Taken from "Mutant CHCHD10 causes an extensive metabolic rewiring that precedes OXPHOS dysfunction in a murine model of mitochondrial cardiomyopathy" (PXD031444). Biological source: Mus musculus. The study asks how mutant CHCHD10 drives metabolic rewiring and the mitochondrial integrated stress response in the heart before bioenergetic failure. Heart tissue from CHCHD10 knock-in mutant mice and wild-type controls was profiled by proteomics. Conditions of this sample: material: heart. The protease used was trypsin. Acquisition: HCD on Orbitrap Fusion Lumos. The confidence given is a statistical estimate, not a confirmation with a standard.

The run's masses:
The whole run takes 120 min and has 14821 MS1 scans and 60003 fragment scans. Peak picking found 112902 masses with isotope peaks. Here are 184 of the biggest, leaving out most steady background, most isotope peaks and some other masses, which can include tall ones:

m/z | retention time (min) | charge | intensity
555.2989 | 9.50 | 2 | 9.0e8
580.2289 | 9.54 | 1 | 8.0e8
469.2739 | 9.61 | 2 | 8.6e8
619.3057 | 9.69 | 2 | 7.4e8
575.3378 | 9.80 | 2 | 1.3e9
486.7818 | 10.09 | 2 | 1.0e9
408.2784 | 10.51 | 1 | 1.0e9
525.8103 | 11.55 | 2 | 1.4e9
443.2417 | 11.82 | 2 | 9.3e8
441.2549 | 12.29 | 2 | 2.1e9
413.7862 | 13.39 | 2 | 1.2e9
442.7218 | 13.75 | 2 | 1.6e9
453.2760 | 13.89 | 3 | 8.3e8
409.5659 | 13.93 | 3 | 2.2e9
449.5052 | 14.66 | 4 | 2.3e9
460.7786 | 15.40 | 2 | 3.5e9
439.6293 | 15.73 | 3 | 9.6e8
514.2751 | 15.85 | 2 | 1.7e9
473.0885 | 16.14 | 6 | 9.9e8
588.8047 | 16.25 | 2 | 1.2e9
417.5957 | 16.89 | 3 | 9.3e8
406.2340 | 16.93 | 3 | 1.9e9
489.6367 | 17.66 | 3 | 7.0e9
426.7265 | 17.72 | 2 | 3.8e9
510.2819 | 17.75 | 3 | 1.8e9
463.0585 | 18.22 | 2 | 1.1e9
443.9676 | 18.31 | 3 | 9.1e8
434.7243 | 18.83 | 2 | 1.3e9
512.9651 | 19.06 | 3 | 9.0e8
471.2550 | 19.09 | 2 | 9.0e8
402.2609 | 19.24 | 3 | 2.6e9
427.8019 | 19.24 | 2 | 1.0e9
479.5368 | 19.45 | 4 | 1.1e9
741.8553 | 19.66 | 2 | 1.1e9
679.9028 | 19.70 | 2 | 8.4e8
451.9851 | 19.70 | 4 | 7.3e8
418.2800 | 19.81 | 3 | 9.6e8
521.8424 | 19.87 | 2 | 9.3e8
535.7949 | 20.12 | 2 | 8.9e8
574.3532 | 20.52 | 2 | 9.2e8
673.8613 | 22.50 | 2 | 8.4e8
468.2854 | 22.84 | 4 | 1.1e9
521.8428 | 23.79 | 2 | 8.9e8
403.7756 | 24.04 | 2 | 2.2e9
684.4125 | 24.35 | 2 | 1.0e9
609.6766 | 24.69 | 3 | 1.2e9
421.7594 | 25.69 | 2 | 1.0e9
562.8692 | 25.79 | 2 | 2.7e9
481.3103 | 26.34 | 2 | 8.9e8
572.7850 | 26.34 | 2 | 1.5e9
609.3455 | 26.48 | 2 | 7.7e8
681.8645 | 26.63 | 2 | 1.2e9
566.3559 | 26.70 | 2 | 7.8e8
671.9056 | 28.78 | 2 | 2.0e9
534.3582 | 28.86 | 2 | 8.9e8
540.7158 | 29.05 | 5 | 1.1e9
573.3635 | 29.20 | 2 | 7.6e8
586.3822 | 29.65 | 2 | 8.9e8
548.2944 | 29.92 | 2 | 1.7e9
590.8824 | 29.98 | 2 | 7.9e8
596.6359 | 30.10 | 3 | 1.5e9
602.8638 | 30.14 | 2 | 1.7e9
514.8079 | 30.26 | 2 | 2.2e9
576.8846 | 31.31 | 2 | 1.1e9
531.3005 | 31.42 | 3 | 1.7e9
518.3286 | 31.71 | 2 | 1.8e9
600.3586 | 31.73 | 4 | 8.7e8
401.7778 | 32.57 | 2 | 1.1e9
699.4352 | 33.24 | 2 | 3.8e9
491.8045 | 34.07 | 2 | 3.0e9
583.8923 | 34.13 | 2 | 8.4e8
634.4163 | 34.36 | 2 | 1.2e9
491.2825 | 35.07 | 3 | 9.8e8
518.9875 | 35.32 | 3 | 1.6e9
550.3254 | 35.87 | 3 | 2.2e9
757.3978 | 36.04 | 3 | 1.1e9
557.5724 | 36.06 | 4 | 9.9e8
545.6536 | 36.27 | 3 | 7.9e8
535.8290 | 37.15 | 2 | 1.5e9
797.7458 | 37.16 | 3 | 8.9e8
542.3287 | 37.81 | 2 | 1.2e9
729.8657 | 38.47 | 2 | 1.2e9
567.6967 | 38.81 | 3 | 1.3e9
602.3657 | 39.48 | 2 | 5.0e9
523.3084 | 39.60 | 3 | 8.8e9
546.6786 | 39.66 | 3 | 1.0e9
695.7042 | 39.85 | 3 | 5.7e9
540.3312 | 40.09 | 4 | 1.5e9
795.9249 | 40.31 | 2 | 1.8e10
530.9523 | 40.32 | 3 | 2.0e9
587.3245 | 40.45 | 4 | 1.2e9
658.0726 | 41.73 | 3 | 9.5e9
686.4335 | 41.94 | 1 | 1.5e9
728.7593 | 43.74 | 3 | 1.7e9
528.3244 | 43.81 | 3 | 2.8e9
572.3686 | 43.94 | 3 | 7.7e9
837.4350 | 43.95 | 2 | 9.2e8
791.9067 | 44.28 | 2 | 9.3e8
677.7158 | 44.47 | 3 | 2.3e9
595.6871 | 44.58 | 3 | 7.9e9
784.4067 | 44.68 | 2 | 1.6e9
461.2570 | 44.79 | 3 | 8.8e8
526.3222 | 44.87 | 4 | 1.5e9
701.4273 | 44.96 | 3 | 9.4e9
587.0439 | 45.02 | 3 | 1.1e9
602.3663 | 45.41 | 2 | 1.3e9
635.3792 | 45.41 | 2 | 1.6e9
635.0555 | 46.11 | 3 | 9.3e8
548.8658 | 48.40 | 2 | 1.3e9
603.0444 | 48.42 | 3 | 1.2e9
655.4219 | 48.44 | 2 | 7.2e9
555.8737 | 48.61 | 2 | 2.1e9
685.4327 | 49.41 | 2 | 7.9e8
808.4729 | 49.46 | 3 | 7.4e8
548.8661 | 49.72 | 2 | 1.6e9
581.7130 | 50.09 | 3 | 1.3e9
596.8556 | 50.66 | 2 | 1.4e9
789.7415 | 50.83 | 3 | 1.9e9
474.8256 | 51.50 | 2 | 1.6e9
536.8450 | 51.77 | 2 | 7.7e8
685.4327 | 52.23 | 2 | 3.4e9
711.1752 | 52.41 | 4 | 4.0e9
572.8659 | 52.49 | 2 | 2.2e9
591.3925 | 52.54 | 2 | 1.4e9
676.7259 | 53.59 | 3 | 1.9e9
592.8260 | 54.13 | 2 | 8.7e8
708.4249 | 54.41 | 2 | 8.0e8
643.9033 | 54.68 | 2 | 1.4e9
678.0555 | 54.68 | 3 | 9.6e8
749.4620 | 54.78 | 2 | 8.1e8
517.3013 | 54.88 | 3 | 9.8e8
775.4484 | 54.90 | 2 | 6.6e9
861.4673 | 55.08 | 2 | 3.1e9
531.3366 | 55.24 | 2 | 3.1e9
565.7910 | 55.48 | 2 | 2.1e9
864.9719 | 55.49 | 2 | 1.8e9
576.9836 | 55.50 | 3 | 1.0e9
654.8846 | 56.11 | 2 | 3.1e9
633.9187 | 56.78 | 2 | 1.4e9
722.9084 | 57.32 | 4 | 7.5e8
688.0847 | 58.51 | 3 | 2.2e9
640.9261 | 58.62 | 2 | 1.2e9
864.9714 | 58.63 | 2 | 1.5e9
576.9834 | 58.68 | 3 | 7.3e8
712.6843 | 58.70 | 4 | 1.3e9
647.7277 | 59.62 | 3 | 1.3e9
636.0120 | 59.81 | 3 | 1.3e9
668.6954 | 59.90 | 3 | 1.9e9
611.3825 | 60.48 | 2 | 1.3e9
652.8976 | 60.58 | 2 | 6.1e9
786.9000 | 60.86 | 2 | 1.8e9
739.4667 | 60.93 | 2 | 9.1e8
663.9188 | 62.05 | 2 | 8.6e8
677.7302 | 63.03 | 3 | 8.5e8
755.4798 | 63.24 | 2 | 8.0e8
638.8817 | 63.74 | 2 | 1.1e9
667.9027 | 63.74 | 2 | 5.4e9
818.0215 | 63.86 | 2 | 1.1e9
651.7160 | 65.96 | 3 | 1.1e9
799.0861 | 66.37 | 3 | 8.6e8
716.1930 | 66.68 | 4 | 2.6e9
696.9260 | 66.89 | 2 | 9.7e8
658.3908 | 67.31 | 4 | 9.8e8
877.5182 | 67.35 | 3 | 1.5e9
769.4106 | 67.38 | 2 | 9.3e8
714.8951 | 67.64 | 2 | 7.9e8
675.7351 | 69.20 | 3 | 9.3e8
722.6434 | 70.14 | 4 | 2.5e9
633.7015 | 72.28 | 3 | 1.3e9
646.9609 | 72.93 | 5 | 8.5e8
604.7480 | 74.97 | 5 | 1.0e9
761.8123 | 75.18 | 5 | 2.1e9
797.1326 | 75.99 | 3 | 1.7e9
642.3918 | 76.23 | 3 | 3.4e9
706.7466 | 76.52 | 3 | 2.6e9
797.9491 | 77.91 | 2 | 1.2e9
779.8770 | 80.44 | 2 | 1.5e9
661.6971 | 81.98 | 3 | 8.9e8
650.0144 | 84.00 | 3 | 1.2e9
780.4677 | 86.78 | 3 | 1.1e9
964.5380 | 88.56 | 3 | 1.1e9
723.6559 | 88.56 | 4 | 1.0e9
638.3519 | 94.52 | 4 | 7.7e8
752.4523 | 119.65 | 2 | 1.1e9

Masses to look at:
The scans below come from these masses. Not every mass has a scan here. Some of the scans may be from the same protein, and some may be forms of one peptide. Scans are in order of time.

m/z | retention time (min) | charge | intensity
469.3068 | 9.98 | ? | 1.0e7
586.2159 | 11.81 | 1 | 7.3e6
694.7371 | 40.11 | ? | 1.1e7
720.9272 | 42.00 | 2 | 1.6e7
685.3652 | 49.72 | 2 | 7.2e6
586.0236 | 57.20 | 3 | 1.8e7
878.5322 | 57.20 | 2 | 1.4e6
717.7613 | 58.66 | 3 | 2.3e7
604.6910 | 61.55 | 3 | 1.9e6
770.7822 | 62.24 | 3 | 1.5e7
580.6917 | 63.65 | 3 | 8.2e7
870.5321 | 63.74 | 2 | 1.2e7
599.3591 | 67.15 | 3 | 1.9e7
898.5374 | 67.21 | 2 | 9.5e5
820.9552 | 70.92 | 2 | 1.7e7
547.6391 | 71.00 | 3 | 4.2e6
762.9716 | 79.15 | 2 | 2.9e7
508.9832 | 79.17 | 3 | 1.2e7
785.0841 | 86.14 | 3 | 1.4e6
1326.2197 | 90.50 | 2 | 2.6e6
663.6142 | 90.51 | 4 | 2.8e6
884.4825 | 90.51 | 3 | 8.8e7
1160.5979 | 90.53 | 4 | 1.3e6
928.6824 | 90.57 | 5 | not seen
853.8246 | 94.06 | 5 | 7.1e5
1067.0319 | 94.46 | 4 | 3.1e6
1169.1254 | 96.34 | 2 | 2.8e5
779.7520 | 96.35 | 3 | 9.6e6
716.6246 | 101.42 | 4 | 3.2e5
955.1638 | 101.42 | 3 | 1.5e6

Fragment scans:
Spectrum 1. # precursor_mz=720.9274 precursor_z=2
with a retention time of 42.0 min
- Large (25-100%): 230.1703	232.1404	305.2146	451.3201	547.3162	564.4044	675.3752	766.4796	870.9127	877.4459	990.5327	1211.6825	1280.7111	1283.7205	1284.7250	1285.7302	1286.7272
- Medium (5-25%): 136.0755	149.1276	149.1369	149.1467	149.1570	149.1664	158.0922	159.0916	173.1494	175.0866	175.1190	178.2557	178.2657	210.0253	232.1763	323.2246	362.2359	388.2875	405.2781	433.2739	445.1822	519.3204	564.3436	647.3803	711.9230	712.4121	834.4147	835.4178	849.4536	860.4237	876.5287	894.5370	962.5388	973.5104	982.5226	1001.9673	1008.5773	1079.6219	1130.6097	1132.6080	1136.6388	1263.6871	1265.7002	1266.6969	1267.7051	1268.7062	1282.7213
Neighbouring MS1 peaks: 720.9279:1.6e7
Interpretation: (+304.21)-GANQW(+15.99)IK(+304.21) - 90%
Protein: Pyruvate dehydrogenase E1 component subunit alpha, somatic form, mitochondrial (Pdha1, P35486)
Peak annotations:
451.3201: y1
877.4459: b5
675.3752: b4
990.5327: b6
564.4044: y2
766.4796: y3
547.3162: b3
305.2146: tag ion
362.2359: b1
433.2739: b2
849.4536: a5
712.4121: prec-NH3^2+
647.3803: a4
1008.5773: y5
962.5388: a6
894.5370: y4
405.2781: a2
1079.6219: y6
519.3204: a3
159.0916: immonium W
860.4237: b5-NH3
973.5104: b6-NH3
445.1822: internal NQW(+15.99)
711.9230: prec-H2O^2+
876.5287: y4-H2O

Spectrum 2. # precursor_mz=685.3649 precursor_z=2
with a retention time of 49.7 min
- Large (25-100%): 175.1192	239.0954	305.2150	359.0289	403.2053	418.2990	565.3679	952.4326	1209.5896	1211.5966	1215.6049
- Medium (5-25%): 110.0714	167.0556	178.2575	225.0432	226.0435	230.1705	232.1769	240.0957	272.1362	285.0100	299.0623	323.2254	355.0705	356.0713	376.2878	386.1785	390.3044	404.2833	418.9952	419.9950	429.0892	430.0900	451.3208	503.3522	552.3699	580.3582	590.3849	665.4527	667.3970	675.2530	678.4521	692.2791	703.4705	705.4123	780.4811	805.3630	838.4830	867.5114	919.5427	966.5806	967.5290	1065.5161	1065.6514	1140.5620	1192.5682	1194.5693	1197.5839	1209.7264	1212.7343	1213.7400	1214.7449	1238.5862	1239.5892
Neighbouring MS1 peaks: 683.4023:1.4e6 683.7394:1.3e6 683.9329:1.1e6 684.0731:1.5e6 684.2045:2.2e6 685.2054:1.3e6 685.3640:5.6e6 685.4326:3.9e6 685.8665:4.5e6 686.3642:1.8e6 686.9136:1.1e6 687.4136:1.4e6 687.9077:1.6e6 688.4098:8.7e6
Interpretation: (+304.21)-IFIC(+57.02)ENNR - 99%
Protein: Pyruvate dehydrogenase E1 component subunit alpha, somatic form, mitochondrial (Pdha1, P35486)
Peak annotations:
952.4326: y7
418.2990: b1
565.3679: b2
305.2150: tag ion
403.2053: y3
175.1192: y1
678.4521: b3
390.3044: a1
967.5290: b5
838.4830: b4
386.1785: y3-NH3
805.3630: y6
692.2791: y5
272.1362: y2-NH3
675.2530: y5-NH3

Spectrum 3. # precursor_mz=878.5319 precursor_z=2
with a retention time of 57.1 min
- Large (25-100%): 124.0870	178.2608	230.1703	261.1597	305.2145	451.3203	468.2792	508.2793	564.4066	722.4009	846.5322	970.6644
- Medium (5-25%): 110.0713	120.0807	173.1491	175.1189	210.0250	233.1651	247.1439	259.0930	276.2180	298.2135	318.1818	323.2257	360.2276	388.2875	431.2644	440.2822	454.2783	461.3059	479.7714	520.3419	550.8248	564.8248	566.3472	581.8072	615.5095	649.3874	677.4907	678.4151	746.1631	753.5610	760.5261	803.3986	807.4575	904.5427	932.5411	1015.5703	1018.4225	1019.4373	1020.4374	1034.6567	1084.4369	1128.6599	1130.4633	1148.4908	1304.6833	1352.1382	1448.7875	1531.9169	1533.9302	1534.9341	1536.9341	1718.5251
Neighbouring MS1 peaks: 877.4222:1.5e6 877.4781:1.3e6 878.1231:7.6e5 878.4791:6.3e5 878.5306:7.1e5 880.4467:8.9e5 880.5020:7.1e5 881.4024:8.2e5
Interpretation: SK(+304.21)SDPIM(+15.99)LLK(+304.21) - 98%
Protein: Pyruvate dehydrogenase E1 component subunit alpha, somatic form, mitochondrial (Pdha1, P35486)
Peak annotations:
722.4009: b4
451.3203: y1
846.5322: prec-CH4SO^2+
970.6644: y6-CH4SO
305.2145: tag ion
564.4066: y2
1034.6567: y6
760.5261: y4-CH4SO
677.4907: y3
520.3419: b2
904.5427: a6
566.3472: y7-H2O^2+
1015.5703: b7-CH4SO
1128.6599: b8-CH4SO
932.5411: b6

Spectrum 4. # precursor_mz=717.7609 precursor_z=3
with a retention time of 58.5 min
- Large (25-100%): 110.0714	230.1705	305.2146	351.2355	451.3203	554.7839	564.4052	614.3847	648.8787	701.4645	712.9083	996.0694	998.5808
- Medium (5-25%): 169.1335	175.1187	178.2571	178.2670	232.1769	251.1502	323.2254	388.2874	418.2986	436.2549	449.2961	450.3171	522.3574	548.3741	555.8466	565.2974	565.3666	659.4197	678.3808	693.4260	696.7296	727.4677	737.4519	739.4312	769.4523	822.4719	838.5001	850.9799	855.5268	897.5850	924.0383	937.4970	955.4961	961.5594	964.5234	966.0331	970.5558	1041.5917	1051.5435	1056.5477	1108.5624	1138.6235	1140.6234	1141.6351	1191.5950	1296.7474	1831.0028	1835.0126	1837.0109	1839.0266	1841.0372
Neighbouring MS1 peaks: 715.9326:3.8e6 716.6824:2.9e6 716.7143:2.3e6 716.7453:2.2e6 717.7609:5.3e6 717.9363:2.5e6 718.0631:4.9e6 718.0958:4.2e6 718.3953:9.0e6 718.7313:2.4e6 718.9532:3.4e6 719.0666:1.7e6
Interpretation: (+304.21)-MELK(+304.21)ADQLYK(+304.21) - 99%
Protein: Pyruvate dehydrogenase E1 component subunit alpha, somatic form, mitochondrial (Pdha1, P35486) (or a close relative)
Peak annotations:
451.3203: y1
648.8787: b6^2+
614.3847: y2
305.2146: tag ion
712.9083: b7^2+
855.5268: y4
769.4523: b8^2+
565.2974: b2
436.2549: b1
1041.5917: y6
727.4677: y3
678.3808: b3
555.8466: b4^2+
970.5558: y5
838.5001: y4-NH3
850.9799: b9^2+
1296.7474: b6
737.4519: y7^2+
Probably co-isolated: (+304.21)-LFQEDNGM(+15.99)PVHLK(+304.21), charge 3, m/z 718.06; its peaks: y2 564.4052, b2 565.3666, b3 693.4260, y3 701.4645, b4 822.4719, y5 897.5850, b5 937.4970, b6 1051.5435, b7 1108.5624

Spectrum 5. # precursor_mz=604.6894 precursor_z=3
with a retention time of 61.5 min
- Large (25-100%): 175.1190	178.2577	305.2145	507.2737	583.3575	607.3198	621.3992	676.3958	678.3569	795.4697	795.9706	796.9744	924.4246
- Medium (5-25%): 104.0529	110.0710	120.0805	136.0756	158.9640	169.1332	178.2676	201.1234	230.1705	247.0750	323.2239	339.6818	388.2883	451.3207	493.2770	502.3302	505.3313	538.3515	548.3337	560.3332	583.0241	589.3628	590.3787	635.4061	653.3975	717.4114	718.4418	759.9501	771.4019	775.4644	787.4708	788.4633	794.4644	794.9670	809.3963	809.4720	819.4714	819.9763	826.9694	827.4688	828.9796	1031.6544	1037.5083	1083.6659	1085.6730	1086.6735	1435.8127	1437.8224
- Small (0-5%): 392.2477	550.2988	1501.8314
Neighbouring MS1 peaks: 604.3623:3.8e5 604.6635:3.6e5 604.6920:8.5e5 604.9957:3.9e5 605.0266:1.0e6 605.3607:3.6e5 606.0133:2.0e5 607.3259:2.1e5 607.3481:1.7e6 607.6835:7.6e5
Interpretation: (+304.21)-SDPIM(+15.99)LLK(+304.21)DR - 90%
Protein: Pyruvate dehydrogenase E1 component subunit alpha, somatic form, mitochondrial (Pdha1, P35486)
Peak annotations:
583.3575: prec-CH4SO^3+
621.3992: y8-CH4SO^2+
507.2737: b2
175.1190: y1
305.2145: tag ion
653.3975: y8^2+
104.0529: immonium M
1031.6544: y6-CH4SO
819.9763: b9^2+ iso1
548.3337: y6^2+
717.4114: b4
819.4714: b9^2+
392.2477: b1

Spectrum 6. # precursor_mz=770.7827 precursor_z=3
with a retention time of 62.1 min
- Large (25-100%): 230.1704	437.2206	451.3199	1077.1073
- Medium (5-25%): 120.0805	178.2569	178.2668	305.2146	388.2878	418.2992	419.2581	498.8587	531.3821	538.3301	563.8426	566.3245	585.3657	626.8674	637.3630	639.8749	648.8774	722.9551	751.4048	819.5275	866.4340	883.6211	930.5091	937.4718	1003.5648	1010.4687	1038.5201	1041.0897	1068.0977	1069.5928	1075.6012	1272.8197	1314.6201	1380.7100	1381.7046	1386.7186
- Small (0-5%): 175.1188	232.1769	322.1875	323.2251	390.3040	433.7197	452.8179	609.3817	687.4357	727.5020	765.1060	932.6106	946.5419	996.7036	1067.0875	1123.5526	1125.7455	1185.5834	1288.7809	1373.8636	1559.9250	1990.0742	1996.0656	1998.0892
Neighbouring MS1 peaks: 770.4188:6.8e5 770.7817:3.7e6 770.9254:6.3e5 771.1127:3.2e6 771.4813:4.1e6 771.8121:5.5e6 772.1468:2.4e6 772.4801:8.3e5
Interpretation: (+304.21)-NFANDATFEIK(+304.21)K(+304.21) - 99%
Protein: Pyruvate dehydrogenase E1 component subunit alpha, somatic form, mitochondrial (Pdha1, P35486)
Peak annotations:
451.3199: y1
866.4340: b5
419.2581: b1
305.2146: tag ion
566.3245: b2
937.4718: b6
637.3630: b3
498.8587: y3^2+
722.9551: y7^2+
883.6211: y2
930.5091: b11^2+
1314.6201: b9
751.4048: b4
1038.5201: b7
538.3301: a2
120.0805: immonium F
1272.8197: y5
765.1060: prec-NH3^3+
1185.5834: b8
996.7036: y3
946.5419: y11^2+
1125.7455: y4
687.4357: y6^2+
1373.8636: y6
1559.9250: y8

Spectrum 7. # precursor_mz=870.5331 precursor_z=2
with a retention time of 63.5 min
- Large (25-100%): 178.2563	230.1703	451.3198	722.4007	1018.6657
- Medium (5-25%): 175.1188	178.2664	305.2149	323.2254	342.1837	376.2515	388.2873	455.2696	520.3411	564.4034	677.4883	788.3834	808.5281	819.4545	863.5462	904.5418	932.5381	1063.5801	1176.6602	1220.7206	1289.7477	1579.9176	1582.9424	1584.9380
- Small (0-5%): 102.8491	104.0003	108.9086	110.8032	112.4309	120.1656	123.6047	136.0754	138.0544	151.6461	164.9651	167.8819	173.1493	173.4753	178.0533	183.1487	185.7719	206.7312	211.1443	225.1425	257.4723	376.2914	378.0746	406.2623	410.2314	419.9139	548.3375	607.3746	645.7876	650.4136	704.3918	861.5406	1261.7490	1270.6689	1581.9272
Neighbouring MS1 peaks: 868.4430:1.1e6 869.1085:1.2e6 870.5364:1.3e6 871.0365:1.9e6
Compared with scan 3, this peptide measures about 16.00 Da lighter. Recurring here: that scan's b2, b4, b6, y1, y2 and y3. Shifted by that mass: scan 3's y6 to 1018.6657.
Interpretation: SK(+304.21)SDPIMLLK(+304.21) - 99%
Protein: Pyruvate dehydrogenase E1 component subunit alpha, somatic form, mitochondrial (Pdha1, P35486)
Peak annotations:
722.4007: b4
1018.6657: y6
451.3198: y1
564.4034: y2
808.5281: y4
1176.6602: b8
932.5381: b6
520.3411: b2
1063.5801: b7
305.2149: tag ion
677.4883: y3
1289.7477: b9
904.5418: a6
1220.7206: y8
819.4545: b5
342.1837: internal PIM
455.2696: internal PIML
607.3746: b3
211.1443: internal PI
704.3918: b4-H2O
410.2314: b5^2+
1261.7490: a9
183.1487: internal PI-CO

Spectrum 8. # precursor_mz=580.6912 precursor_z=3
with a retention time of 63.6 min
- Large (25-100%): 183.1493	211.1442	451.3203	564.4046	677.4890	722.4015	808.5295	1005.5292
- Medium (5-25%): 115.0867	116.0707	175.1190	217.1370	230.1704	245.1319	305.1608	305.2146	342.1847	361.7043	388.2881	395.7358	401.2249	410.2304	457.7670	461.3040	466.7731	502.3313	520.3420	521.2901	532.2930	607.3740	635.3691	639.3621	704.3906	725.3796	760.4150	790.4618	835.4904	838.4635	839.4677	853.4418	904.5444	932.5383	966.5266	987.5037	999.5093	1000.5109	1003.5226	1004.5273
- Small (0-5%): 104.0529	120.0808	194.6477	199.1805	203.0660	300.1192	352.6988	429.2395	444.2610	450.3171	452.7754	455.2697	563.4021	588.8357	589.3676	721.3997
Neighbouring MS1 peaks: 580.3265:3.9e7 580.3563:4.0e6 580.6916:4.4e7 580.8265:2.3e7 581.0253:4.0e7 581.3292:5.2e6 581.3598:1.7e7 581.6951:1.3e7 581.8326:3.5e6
Same neutral mass as scan 7, at another charge and at about the same time. Recurring here: scan 7's b3, b4, b5^2+, b6, y1, y2, y3 and y4.
Interpretation: SK(+304.21)SDPIMLLK(+304.21) - 99%
Protein: Pyruvate dehydrogenase E1 component subunit alpha, somatic form, mitochondrial (Pdha1, P35486)
Peak annotations:
451.3203: y1
564.4046: y2
722.4015: b4
183.1493: internal PI-CO
677.4890: y3
808.5295: y4
211.1442: internal PI
704.3906: b4-H2O
410.2304: b5^2+
217.1370: internal IM-CO
520.3420: b2
466.7731: b6^2+
342.1847: internal PIM
305.2146: tag ion
532.2930: b7^2+
635.3691: internal K(+304.21)SD
502.3313: b2-H2O
932.5383: b6
607.3740: b3
245.1319: internal IM
401.2249: b5-H2O^2+
457.7670: b6-H2O^2+
904.5444: a6
361.7043: b4^2+
104.0529: immonium M
300.1192: internal SDP
455.2697: internal PIML
589.3676: b3-H2O
352.6988: b4-H2O^2+
588.8357: b8^2+
203.0660: internal SD

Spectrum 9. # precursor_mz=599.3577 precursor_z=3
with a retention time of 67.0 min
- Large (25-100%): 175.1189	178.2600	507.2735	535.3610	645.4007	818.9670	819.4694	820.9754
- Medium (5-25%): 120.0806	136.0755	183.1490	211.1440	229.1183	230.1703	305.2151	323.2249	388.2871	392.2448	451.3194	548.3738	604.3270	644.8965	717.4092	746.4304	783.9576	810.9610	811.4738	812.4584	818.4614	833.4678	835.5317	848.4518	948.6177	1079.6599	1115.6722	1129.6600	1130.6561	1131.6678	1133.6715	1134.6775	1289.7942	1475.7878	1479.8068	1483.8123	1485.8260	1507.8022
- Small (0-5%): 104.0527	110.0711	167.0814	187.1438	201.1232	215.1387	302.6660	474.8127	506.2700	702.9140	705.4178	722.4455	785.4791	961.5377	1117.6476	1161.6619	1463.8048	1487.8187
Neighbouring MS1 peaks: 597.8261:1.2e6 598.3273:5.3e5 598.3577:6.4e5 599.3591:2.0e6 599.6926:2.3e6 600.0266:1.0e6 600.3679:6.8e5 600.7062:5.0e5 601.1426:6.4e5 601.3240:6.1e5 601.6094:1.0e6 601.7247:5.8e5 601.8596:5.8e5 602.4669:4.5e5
Compared with scan 5, the neutral mass is about 16.00 Da lighter. The peaks in common include that scan's b1, b2, b4 and y1. Shifted by that mass, divided by the ion's charge: that scan's b9^2+ to 811.4738, y8^2+ to 645.4007.
Interpretation: (+304.21)-SDPIMLLK(+304.21)DR - 99%
Protein: Pyruvate dehydrogenase E1 component subunit alpha, somatic form, mitochondrial (Pdha1, P35486)
Peak annotations:
645.4007: y8^2+
507.2735: b2
175.1189: y1
811.4738: b9^2+
717.4092: b4
848.4518: b5
305.2151: tag ion
1289.7942: y8
1079.6599: y6
835.5317: y4
604.3270: b3
392.2448: b1
948.6177: y5
705.4178: y3-NH3
702.9140: y9^2+
961.5377: b6
722.4455: y3
104.0527: immonium M
474.8127: y5^2+

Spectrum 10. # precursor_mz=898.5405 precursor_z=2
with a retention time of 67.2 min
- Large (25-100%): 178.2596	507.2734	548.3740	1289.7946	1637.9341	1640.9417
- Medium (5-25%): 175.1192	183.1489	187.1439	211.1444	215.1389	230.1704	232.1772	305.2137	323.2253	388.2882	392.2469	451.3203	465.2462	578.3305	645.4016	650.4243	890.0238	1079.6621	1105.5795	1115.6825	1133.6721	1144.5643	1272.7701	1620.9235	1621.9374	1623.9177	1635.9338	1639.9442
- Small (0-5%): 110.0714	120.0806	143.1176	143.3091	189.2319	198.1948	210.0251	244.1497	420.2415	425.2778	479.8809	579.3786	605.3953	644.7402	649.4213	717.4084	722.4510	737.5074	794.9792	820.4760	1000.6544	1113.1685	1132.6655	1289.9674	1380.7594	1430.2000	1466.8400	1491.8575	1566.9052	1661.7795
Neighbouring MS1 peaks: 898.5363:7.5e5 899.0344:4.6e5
Same neutral mass as scan 9, in a different charge state and at about the same time. Recurring here: that scan's b1, b2, b4, y1, y3, y6, y8 and y8^2+.
Interpretation: (+304.21)-SDPIMLLK(+304.21)DR - 80%
Protein: Pyruvate dehydrogenase E1 component subunit alpha, somatic form, mitochondrial (Pdha1, P35486), if the peptide is right
Peak annotations:
1289.7946: y8
507.2734: b2
645.4016: y8^2+
305.2137: tag ion
175.1192: y1
890.0238: prec-NH3^2+
1079.6621: y6
1621.9374: b9
1272.7701: y8-NH3
392.2469: b1
722.4510: y3
717.4084: b4
1000.6544: internal PIMLLK(+304.21)

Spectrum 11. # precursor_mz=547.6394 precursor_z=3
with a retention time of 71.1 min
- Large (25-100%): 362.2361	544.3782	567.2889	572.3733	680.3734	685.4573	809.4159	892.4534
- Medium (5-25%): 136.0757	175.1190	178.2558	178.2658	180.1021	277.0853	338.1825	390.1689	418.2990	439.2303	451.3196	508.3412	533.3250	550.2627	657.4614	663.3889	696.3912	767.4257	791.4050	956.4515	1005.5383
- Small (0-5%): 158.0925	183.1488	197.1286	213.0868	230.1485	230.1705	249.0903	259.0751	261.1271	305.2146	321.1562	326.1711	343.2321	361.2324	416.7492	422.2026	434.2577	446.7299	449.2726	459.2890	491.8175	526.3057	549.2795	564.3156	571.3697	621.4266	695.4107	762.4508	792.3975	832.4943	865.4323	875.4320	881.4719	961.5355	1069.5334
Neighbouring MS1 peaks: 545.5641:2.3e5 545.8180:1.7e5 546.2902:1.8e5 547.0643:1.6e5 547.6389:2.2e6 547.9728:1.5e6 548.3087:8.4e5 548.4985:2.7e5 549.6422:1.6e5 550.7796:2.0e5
Interpretation: (+304.21)-GPILM(+15.99)ELQTYR - 99%
Protein: Pyruvate dehydrogenase E1 component subunit alpha, somatic form, mitochondrial (Pdha1, P35486)
Peak annotations:
572.3733: b3
362.2361: b1
685.4573: b4
809.4159: y6
544.3782: a3
567.2889: y4
892.4534: y7-CH4SO
680.3734: y5
439.2303: y3
175.1190: y1
956.4515: y7
1005.5383: y8-CH4SO
277.0853: internal M(+15.99)E
550.2627: y4-NH3
136.0757: immonium Y
338.1825: y2
657.4614: a4
390.1689: internal LM(+15.99)E
791.4050: y6-H2O
305.2146: tag ion
961.5355: b6
526.3057: prec-CH4SO^3+
459.2890: b2
549.2795: y4-H2O
261.1271: internal LM(+15.99)
1069.5334: y8
259.0751: internal M(+15.99)E-H2O
321.1562: y2-NH3
158.0925: y1-NH3
832.4943: b5
422.2026: y3-NH3
249.0903: internal M(+15.99)E-CO

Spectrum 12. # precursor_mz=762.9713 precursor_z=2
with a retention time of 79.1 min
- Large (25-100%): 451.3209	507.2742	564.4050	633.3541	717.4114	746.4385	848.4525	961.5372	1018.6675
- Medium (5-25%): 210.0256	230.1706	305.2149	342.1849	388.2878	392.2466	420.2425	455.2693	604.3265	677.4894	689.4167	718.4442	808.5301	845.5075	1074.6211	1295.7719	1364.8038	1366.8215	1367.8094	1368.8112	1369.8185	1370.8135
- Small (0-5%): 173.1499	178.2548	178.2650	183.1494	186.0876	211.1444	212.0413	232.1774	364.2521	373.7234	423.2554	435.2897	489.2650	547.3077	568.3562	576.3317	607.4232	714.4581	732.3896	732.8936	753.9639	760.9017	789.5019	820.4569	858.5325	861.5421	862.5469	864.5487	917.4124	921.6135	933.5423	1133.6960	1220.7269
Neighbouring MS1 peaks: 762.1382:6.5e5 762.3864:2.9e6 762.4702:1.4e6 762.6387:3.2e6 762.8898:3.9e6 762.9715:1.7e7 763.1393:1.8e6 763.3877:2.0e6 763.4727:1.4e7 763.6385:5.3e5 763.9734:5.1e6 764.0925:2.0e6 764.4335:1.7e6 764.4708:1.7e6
Relative to scan 7, the neutral mass is about 215.12 Da lighter. Shared peaks include that scan's y1, y2, y3, y4 and y6. Shifted by that mass: that scan's b3 to 392.2466 (b1 here), b4 to 507.2742 (b2 here), b5 to 604.3265 (b3 here), b6 to 717.4114 (b4 here), b7 to 848.4525 (b5 here).
Interpretation: (+304.21)-SDPIMLLK(+304.21) - 99%
Protein: Pyruvate dehydrogenase E1 component subunit alpha, somatic form, mitochondrial (Pdha1, P35486)
Peak annotations:
507.2742: b2
1018.6675: y6
451.3209: y1
848.4525: b5
564.4050: y2
717.4114: b4
961.5372: b6
808.5301: y4
677.4894: y3
1074.6211: b7
392.2466: b1
305.2149: tag ion
689.4167: a4
455.2693: internal PIML
342.1849: internal PIM
604.3265: b3
1133.6960: y7
933.5423: a6
820.4569: a5
211.1444: internal PI
753.9639: prec-H2O^2+
183.1494: internal PI-CO
576.3317: a3
364.2521: a1
489.2650: b2-H2O
921.6135: y5
568.3562: internal PIMLL

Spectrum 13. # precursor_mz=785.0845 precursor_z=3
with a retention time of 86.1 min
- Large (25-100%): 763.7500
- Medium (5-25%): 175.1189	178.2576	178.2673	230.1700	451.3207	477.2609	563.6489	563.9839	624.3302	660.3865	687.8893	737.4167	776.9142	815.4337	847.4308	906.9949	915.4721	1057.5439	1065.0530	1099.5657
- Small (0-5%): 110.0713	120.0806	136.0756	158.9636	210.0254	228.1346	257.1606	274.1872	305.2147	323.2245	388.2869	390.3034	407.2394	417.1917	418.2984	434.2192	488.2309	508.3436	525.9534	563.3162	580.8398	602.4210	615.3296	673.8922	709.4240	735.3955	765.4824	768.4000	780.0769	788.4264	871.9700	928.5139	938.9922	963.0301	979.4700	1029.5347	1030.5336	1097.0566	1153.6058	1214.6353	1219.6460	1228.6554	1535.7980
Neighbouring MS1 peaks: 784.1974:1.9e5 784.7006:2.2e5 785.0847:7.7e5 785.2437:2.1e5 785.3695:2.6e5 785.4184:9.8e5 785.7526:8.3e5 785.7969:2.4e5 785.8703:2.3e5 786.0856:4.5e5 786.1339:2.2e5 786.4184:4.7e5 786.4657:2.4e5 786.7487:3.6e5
Interpretation: (+304.21)-GDFIPGLRVDGM(+15.99)DILC(+57.02)VR - 99%
Protein: Pyruvate dehydrogenase E1 component subunit alpha, somatic form, mitochondrial (Pdha1, P35486)
Peak annotations:
763.7500: prec-CH4SO^3+
660.3865: y5
915.4721: y8-CH4SO
906.9949: y16-CH4SO^2+
687.8893: b10^2+
175.1189: y1
737.4167: b4
477.2609: b2
624.3302: b3
847.4308: b13^2+
274.1872: y2
417.1917: y3-NH3
257.1606: y2-NH3
305.2147: tag ion
979.4700: y8
580.8398: b8^2+
434.2192: y3
938.9922: y16^2+
709.4240: a4
120.0806: immonium F

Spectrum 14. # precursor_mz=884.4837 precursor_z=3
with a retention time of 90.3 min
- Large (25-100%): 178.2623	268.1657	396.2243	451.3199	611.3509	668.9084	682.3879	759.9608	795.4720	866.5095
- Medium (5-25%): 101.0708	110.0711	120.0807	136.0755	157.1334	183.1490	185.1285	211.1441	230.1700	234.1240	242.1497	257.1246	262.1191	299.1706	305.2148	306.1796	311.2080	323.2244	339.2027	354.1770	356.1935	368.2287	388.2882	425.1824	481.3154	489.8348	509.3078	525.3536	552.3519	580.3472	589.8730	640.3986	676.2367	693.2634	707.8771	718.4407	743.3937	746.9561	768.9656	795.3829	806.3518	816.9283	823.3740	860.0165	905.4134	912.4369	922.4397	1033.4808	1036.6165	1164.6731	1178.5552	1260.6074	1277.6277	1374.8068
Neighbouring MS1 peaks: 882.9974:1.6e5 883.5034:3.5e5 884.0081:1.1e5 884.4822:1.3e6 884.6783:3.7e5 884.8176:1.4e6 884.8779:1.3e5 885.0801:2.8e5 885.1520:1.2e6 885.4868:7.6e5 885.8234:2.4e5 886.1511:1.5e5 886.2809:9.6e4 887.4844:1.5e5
Interpretation: NFYGGNGIVGAQVPLGAGIALAC(+57.02)K(+304.21) - 99%
Protein: Pyruvate dehydrogenase E1 component subunit alpha, somatic form, mitochondrial (Pdha1, P35486)
Peak annotations:
611.3509: y2
682.3879: y3
451.3199: y1
795.4720: y4
866.5095: y5
396.2243: internal AQVP
268.1657: internal PLG
1277.6277: b13
339.2027: internal PLGA
234.1240: a2
183.1490: internal PL-CO
257.1246: internal GAQ
120.0807: immonium F
305.2148: tag ion
425.1824: b3
1374.8068: y11
693.2634: b7-NH3
509.3078: internal PLGAGI
1178.5552: b12
262.1191: b2
306.1796: y2^2+
211.1441: internal PL
1260.6074: b13-NH3
1036.6165: y7
356.1935: internal VGAQ
806.3518: b8-NH3
136.0755: immonium Y
823.3740: b8
185.1285: internal IA
922.4397: b9
242.1497: internal LGA
1164.6731: y9
1033.4808: b11-NH3
905.4134: b9-NH3
101.0708: immonium Q
795.3829: a8
157.1334: internal IA-CO
299.1706: internal AQV

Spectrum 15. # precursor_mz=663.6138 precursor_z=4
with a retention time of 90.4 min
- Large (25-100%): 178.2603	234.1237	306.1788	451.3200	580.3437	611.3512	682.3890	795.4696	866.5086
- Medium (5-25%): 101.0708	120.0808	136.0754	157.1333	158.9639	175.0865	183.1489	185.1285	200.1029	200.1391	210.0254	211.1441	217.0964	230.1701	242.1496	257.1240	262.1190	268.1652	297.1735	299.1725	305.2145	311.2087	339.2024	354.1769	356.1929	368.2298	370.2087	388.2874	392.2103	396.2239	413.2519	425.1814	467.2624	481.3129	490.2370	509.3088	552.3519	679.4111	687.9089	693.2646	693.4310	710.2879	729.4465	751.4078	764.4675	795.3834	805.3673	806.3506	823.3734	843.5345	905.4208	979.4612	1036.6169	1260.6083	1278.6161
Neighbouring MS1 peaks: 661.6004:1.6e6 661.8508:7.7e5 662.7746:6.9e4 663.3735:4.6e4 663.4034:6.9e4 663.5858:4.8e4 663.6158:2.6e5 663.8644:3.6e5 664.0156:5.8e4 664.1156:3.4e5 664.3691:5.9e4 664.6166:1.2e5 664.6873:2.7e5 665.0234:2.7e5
Same neutral mass as scan 14, at another charge and at about the same time. The peaks in common include that scan's b8, y1, y2, y2^2+, y3, y4, y5 and y7.
Interpretation: NFYGGNGIVGAQVPLGAGIALAC(+57.02)K(+304.21) - 99%
Protein: Pyruvate dehydrogenase E1 component subunit alpha, somatic form, mitochondrial (Pdha1, P35486)
Peak annotations:
611.3512: y2
682.3890: y3
451.3200: y1
234.1237: a2
866.5086: y5
795.4696: y4
306.1788: y2^2+
268.1652: internal PLG
509.3088: internal PLGAGI
396.2239: internal AQVP
687.9089: y11^2+
339.2024: internal PLGA
257.1240: internal GAQ
183.1489: internal PL-CO
262.1190: b2
710.2879: b7
120.0808: immonium F
806.3506: b8-NH3
136.0754: immonium Y
356.1929: internal VGAQ
305.2145: tag ion
101.0708: immonium Q
693.2646: b7-NH3
185.1285: internal IA
795.3834: a8
1036.6169: y7
425.1814: b3
211.1441: internal PL
823.3734: b8
200.1029: internal AQ
157.1333: internal IA-CO
905.4208: b9-NH3
242.1496: internal LGA
979.4612: b10
299.1725: internal AQV
805.3673: b8-H2O
1260.6083: b13-NH3

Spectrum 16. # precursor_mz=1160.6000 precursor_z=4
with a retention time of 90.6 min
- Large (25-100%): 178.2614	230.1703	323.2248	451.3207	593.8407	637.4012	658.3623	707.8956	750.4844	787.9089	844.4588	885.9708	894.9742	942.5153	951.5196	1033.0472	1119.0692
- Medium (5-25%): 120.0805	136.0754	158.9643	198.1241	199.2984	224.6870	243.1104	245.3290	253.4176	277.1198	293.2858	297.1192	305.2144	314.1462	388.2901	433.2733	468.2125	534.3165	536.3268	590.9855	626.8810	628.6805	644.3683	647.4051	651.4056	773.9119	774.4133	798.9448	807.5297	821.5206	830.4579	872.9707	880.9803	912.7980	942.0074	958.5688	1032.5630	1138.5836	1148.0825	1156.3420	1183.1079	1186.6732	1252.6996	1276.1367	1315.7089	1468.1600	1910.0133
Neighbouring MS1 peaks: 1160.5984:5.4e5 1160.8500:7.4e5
Interpretation: (+304.21)-YNGK(+304.21)DEVC(+57.02)LTLYGDGAANQGQIFEAYNM(+15.99)AALWK(+304.21) - 90%
Protein: Pyruvate dehydrogenase E1 component subunit alpha, somatic form, mitochondrial (Pdha1, P35486)
Peak annotations:
750.4844: y3
451.3207: y1
637.4012: y2
885.9708: b10-H2O^2+
894.9742: b10^2+
951.5196: b11^2+
787.9089: b8^2+
844.4588: b9^2+
1119.0692: b14^2+
942.5153: b11-H2O^2+
593.8407: b5^2+
658.3623: b6^2+
707.8956: b7^2+
1033.0472: b12^2+
305.2144: tag ion
1183.1079: b16^2+
1252.6996: y8-CH4SO
821.5206: y4
1156.3420: prec-NH3^4+
1315.7089: b6
1138.5836: b15-H2O^2+
1186.6732: b5
536.3268: b4^2+
120.0805: immonium F
243.1104: internal NQ
136.0754: immonium Y
314.1462: internal ANQ
277.1198: internal FE

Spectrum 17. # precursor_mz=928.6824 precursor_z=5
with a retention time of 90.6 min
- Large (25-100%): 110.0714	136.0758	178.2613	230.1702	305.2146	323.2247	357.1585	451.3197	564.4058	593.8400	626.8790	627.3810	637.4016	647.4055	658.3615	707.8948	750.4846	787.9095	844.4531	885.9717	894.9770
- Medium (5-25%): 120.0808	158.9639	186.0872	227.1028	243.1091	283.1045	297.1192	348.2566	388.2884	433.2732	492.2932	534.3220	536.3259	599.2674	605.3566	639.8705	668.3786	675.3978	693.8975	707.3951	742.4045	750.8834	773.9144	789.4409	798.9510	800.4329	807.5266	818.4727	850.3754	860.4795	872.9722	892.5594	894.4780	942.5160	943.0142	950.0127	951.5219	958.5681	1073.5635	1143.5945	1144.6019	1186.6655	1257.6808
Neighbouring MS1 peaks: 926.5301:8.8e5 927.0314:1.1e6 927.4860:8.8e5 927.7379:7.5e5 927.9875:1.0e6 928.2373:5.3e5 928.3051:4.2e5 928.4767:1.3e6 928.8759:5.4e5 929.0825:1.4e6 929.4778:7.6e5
Same neutral mass as scan 16, at another charge and at about the same time. Shared peaks include that scan's b7^2+, b8^2+, b9^2+, b10^2+, b11^2+, y1, y2 and y3.
Interpretation: (+304.21)-YNGK(+304.21)DEVC(+57.02)LTLYGDGAANQGQIFEAYNM(+15.99)AALWK(+304.21) - 90%
Protein: Pyruvate dehydrogenase E1 component subunit alpha, somatic form, mitochondrial (Pdha1, P35486)
Peak annotations:
451.3197: y1
707.8948: b7^2+
885.9717: b10-H2O^2+
787.9095: b8^2+
750.4846: y3
658.3615: b6^2+
894.9770: b10^2+
637.4016: y2
844.4531: b9^2+
593.8400: b5^2+
305.2146: tag ion
136.0758: immonium Y
951.5219: b11^2+
605.3566: internal GK(+304.21)D
536.3259: b4^2+
943.0142: b11-NH3^2+
186.0872: internal AN
120.0808: immonium F
942.5160: b11-H2O^2+
892.5594: y5
1186.6655: b5
243.1091: internal NQ

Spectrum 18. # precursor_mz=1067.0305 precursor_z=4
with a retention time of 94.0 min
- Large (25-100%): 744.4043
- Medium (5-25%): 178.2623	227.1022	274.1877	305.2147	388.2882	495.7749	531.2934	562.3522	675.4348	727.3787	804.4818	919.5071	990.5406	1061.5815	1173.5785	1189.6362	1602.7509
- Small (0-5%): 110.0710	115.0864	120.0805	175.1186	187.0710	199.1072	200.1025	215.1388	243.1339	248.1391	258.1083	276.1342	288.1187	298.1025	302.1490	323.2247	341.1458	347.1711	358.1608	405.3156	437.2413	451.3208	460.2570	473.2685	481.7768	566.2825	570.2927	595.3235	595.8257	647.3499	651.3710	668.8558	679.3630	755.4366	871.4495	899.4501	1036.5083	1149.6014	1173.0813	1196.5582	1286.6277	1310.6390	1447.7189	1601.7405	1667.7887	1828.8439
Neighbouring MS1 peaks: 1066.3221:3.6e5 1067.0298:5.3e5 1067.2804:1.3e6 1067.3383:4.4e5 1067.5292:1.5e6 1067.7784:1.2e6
Interpretation: K(+304.21)EIEDAAQFATADPEPPLEELGYHIYSSDPPFEVR - 85%
Protein: Pyruvate dehydrogenase E1 component subunit alpha, somatic form, mitochondrial (Pdha1, P35486)
Peak annotations:
744.4043: y6
562.3522: b2
1602.7509: y28^2+
1061.5815: b7
675.4348: b3
274.1877: y2
919.5071: b5
495.7749: b6^2+
804.4818: b4
305.2147: tag ion
727.3787: y6-NH3
990.5406: b6
531.2934: b7^2+
1189.6362: b8
227.1022: internal PE
460.2570: b5^2+
120.0805: immonium F
200.1025: internal AQ
243.1339: internal EI
175.1186: y1
1196.5582: y10
668.8558: b9^2+
187.0710: internal DA
199.1072: internal PE-CO
437.2413: internal EPPL
566.2825: internal PPLEE
595.8257: b8^2+ iso1
215.1388: internal EI-CO
595.3235: b8^2+
679.3630: internal PPLEEL
248.1391: internal QF-CO
110.0710: immonium H
347.1711: internal AQF
1173.0813: y20^2+
405.3156: a1
358.1608: internal IED
570.2927: internal PPFEV
258.1083: internal DAA
288.1187: internal TAD
647.3499: y5
276.1342: internal QF

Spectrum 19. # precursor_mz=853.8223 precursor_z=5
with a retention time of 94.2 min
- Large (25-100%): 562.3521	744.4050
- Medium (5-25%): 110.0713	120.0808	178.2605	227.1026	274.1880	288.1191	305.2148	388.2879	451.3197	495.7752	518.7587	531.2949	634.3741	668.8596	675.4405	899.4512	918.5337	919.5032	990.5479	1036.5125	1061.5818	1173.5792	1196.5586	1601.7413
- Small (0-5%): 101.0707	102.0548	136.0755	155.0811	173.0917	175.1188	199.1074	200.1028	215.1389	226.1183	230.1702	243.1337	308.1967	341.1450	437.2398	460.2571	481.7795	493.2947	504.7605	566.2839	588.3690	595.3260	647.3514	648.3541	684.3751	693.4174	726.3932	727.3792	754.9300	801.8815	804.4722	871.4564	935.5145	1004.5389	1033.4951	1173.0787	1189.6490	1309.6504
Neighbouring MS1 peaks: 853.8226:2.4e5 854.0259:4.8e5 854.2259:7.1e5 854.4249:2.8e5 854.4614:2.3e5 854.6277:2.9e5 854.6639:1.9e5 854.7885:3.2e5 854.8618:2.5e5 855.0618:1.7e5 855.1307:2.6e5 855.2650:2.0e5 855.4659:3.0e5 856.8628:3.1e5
Same neutral mass as scan 18, in a different charge state and at about the same time. The peaks in common include that scan's b8^2+, b9^2+, y1, y2, y5, y6, y10 and y20^2+.
Interpretation: K(+304.21)EIEDAAQFATADPEPPLEELGYHIYSSDPPFEVR - 70% or (+304.21)-KEIEDAAQFATADPEPPLEELGYHIYSSDPPFEVR - 15%
The doubt is over which residue is modified.
Protein: Pyruvate dehydrogenase E1 component subunit alpha, somatic form, mitochondrial (Pdha1, P35486)
Peak annotations for the leading candidate:
744.4050: y6
562.3521: b2
110.0713: immonium H
227.1026: internal PE
120.0808: immonium F
274.1880: y2
1173.5792: y20^2+ iso1
1196.5586: y10
495.7752: b6^2+
1061.5818: b7
675.4405: b3
305.2148: tag ion
919.5032: b5
288.1191: internal TAD
990.5479: b6
668.8596: b9^2+
531.2949: b7^2+
727.3792: y6-NH3
1173.0787: y20^2+
173.0917: internal AT
437.2398: internal EPPL
175.1188: y1
647.3514: y5
199.1074: internal PE-CO
566.2839: internal PPLEE
200.1028: internal AQ
1033.4951: y9
460.2571: b5^2+
1189.6490: b8
155.0811: internal AT-H2O
308.1967: internal PPL
243.1337: internal EI
804.4722: b4
215.1389: internal EI-CO
102.0548: immonium E
595.3260: b8^2+
136.0755: immonium Y
1309.6504: y11
101.0707: immonium Q
726.3932: y6-H2O

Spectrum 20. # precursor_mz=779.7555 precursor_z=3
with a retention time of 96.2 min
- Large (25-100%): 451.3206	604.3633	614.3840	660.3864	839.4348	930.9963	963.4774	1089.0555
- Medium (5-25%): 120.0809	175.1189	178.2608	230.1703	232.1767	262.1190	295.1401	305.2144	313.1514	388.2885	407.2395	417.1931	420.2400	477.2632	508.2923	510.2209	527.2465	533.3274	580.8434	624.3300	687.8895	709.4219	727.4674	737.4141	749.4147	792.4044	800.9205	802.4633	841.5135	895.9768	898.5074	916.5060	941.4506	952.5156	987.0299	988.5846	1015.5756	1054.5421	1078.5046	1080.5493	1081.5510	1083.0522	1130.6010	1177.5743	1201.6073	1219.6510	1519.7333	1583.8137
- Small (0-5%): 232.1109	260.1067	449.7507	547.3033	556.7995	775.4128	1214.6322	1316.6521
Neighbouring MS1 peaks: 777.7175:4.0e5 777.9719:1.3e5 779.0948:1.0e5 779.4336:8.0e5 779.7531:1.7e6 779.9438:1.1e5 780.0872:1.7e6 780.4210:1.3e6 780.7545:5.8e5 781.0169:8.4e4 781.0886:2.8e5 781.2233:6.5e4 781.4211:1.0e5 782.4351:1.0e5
Compared with scan 13, the neutral mass is about 15.99 Da lighter. Shared peaks include that scan's b2, b3, b4, b8^2+, b10^2+, y1 and y5. Moved by the same mass, divided by the ion's charge: that scan's b13^2+ to 839.4348, y8 to 963.4774, y16^2+ to 930.9963.
Interpretation: (+304.21)-GDFIPGLRVDGMDILC(+57.02)VR - 99%
Protein: Pyruvate dehydrogenase E1 component subunit alpha, somatic form, mitochondrial (Pdha1, P35486)
Peak annotations:
930.9963: y16^2+
660.3864: y5
963.4774: y8
839.4348: b13^2+
120.0809: immonium F
175.1189: y1
687.8895: b10^2+
737.4141: b4
624.3300: b3
800.9205: y14^2+
477.2632: b2
1583.8137: y14-NH3
895.9768: b14^2+
1078.5046: y9
952.5156: b15^2+
792.4044: y14-NH3^2+
417.1931: y3-NH3
1177.5743: y10
709.4219: a4
305.2144: tag ion
580.8434: b8^2+
1316.6521: y11-NH3
232.1109: internal C(+57.02)V-CO
547.3033: y4
775.4128: y6
260.1067: internal C(+57.02)V
Probably co-isolated: (+304.21)-DLAPTNVDFAFNLYK(+304.21), charge 3, m/z 779.44; its peaks: y1 451.3206, b2 533.3274, b3 604.3633, y2 614.3840, y3 727.4674, b5 802.4633, y4 841.5135, b6 916.5060, y5 988.5846, b7 1015.5756, b8 1130.6010

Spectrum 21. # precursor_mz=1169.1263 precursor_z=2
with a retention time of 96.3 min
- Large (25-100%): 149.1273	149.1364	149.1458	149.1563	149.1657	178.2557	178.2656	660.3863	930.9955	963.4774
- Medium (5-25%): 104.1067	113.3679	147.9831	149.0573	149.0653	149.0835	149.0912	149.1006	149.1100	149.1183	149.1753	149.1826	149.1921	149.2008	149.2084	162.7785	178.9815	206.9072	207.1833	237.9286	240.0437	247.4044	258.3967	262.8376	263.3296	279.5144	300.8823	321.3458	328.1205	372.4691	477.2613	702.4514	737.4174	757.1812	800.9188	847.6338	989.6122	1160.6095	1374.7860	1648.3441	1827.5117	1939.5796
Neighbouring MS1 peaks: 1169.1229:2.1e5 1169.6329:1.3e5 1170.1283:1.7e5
Same neutral mass as scan 20, in a different charge state and at about the same time. Shared peaks include scan 20's b2, b4, y5, y8, y14^2+ and y16^2+.
Interpretation: (+304.21)-GDFIPGLRVDGMDILC(+57.02)VR - 60%
Protein: Pyruvate dehydrogenase E1 component subunit alpha, somatic form, mitochondrial (Pdha1, P35486), if the peptide is right
Peak annotations:
660.3863: y5
963.4774: y8
930.9955: y16^2+
1374.7860: b10
1160.6095: prec-NH3^2+
800.9188: y14^2+
737.4174: b4
477.2613: b2

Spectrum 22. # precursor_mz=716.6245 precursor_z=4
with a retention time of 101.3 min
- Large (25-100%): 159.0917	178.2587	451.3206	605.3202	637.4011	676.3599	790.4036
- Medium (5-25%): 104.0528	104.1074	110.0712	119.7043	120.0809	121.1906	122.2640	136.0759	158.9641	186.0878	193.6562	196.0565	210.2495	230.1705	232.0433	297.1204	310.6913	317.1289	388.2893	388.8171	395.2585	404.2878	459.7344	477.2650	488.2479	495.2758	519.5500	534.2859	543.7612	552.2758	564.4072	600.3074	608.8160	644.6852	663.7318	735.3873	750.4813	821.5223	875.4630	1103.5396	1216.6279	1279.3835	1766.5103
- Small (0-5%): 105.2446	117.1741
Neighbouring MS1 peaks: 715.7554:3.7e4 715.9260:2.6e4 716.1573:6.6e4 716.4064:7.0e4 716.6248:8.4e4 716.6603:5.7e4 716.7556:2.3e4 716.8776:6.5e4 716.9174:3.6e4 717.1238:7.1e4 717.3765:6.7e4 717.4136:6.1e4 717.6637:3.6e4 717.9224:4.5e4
Relative to scan 16, this peptide measures about 1775.90 Da lighter. Shared peaks include that scan's y1, y2, y3 and y4.
Interpretation: (+304.21)-GDGAANQGQIFEAYNMAALWK(+304.21) - 99%
Protein: Pyruvate dehydrogenase E1 component subunit alpha, somatic form, mitochondrial (Pdha1, P35486)
Peak annotations:
451.3206: y1
637.4011: y2
605.3202: b4
790.4036: b6
159.0917: immonium W
676.3599: b5
750.4813: y3
821.5223: y4
477.2650: b2
534.2859: b3
136.0759: immonium Y
120.0809: immonium F
310.6913: y2-NH3^2+
1103.5396: b9
186.0878: internal AN
317.1289: internal NMA
1216.6279: b10
104.0528: immonium M

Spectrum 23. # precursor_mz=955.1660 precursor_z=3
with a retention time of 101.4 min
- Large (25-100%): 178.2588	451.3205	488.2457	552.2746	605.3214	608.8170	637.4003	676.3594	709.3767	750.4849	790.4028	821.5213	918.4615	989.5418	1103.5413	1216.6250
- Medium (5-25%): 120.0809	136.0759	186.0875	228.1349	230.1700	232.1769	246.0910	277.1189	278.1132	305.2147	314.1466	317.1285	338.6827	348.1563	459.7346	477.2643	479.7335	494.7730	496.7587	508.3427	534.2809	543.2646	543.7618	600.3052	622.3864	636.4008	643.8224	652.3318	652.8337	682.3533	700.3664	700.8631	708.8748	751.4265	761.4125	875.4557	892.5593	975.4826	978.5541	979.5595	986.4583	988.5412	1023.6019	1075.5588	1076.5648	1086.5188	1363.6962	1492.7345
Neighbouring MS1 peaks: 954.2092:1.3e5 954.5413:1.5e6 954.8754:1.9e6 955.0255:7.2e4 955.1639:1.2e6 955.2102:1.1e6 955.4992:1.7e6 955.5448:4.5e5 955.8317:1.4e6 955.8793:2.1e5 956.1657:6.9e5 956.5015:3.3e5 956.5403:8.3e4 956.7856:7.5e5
Same neutral mass as scan 22, at another charge and at about the same time. The peaks in common include scan 22's b5, b6, b9, b10, y1, y2, y3 and y4.
Interpretation: (+304.21)-GDGAANQGQIFEAYNMAALWK(+304.21) - 99%
Protein: Pyruvate dehydrogenase E1 component subunit alpha, somatic form, mitochondrial (Pdha1, P35486)
Peak annotations:
637.4003: y2
451.3205: y1
1103.5413: b9
676.3594: b5
605.3214: b4
750.4849: y3
790.4028: b6
1216.6250: b10
821.5213: y4
918.4615: b7
892.5593: y5
975.4826: b8
477.2643: b2
277.1189: internal FE
348.1563: internal FEA
305.2147: tag ion
120.0809: immonium F
186.0875: internal AN
278.1132: internal YN
1086.5188: b9-NH3
246.0910: internal NM
136.0759: immonium Y
317.1285: internal NMA
1363.6962: b11
1023.6019: y6
314.1466: internal ANQ
1492.7345: b12
534.2809: b3

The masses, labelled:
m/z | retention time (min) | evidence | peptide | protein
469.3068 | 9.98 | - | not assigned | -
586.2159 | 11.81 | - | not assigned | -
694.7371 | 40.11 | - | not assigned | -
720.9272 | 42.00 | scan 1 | (+304.21)-GANQW(+15.99)IK(+304.21) | Pdha1
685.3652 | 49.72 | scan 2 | (+304.21)-IFIC(+57.02)ENNR | Pdha1
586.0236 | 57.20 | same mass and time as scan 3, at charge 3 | SK(+304.21)SDPIM(+15.99)LLK(+304.21) | Pdha1
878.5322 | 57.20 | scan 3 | SK(+304.21)SDPIM(+15.99)LLK(+304.21) | Pdha1
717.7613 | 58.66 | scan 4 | (+304.21)-MELK(+304.21)ADQLYK(+304.21) | Pdha1 (or a close relative)
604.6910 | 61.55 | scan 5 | (+304.21)-SDPIM(+15.99)LLK(+304.21)DR | Pdha1
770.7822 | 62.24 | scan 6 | (+304.21)-NFANDATFEIK(+304.21)K(+304.21) | Pdha1
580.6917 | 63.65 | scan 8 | SK(+304.21)SDPIMLLK(+304.21) | Pdha1
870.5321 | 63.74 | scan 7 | SK(+304.21)SDPIMLLK(+304.21) | Pdha1
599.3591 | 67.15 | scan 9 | (+304.21)-SDPIMLLK(+304.21)DR | Pdha1
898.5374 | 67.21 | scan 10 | (+304.21)-SDPIMLLK(+304.21)DR (uncertain) | Pdha1, if the peptide is right
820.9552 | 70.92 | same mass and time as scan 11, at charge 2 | (+304.21)-GPILM(+15.99)ELQTYR | Pdha1
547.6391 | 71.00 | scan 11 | (+304.21)-GPILM(+15.99)ELQTYR | Pdha1
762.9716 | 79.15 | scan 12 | (+304.21)-SDPIMLLK(+304.21) | Pdha1
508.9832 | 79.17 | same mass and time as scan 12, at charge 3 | (+304.21)-SDPIMLLK(+304.21) | Pdha1
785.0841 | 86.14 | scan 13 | (+304.21)-GDFIPGLRVDGM(+15.99)DILC(+57.02)VR | Pdha1
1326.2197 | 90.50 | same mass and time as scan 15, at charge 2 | NFYGGNGIVGAQVPLGAGIALAC(+57.02)K(+304.21) | Pdha1
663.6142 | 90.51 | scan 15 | NFYGGNGIVGAQVPLGAGIALAC(+57.02)K(+304.21) | Pdha1
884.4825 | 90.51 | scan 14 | NFYGGNGIVGAQVPLGAGIALAC(+57.02)K(+304.21) | Pdha1
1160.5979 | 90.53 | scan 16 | (+304.21)-YNGK(+304.21)DEVC(+57.02)LTLYGDGAANQGQIFEAYNM(+15.99)AALWK(+304.21) | Pdha1
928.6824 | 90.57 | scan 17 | (+304.21)-YNGK(+304.21)DEVC(+57.02)LTLYGDGAANQGQIFEAYNM(+15.99)AALWK(+304.21) | Pdha1
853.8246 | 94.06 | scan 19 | K(+304.21)EIEDAAQFATADPEPPLEELGYHIYSSDPPFEVR (site uncertain) | Pdha1
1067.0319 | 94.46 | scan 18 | K(+304.21)EIEDAAQFATADPEPPLEELGYHIYSSDPPFEVR | Pdha1
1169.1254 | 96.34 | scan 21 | (+304.21)-GDFIPGLRVDGMDILC(+57.02)VR (uncertain) | Pdha1, if the peptide is right
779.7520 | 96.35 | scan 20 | (+304.21)-GDFIPGLRVDGMDILC(+57.02)VR | Pdha1
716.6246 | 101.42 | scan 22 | (+304.21)-GDGAANQGQIFEAYNMAALWK(+304.21) | Pdha1
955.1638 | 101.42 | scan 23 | (+304.21)-GDGAANQGQIFEAYNMAALWK(+304.21) | Pdha1

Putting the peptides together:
- Scans 1, 2, 3, 4, 5, 6, 7, 8, 9, 11, 12, 13, 14, 15, 16, 17, 18, 19, 20, 22 and 23: 13 peptides of Pyruvate dehydrogenase E1 component subunit alpha, somatic form, mitochondrial (Pdha1, P35486). These scans cover residues 29-40, 74-83, 159-215, 219-226, 246-263, 278-288, 312-323 and 344-385 of its 390 residues. 1 of the peptides could also come from a close relative. Scans 10 and 21 may belong here too.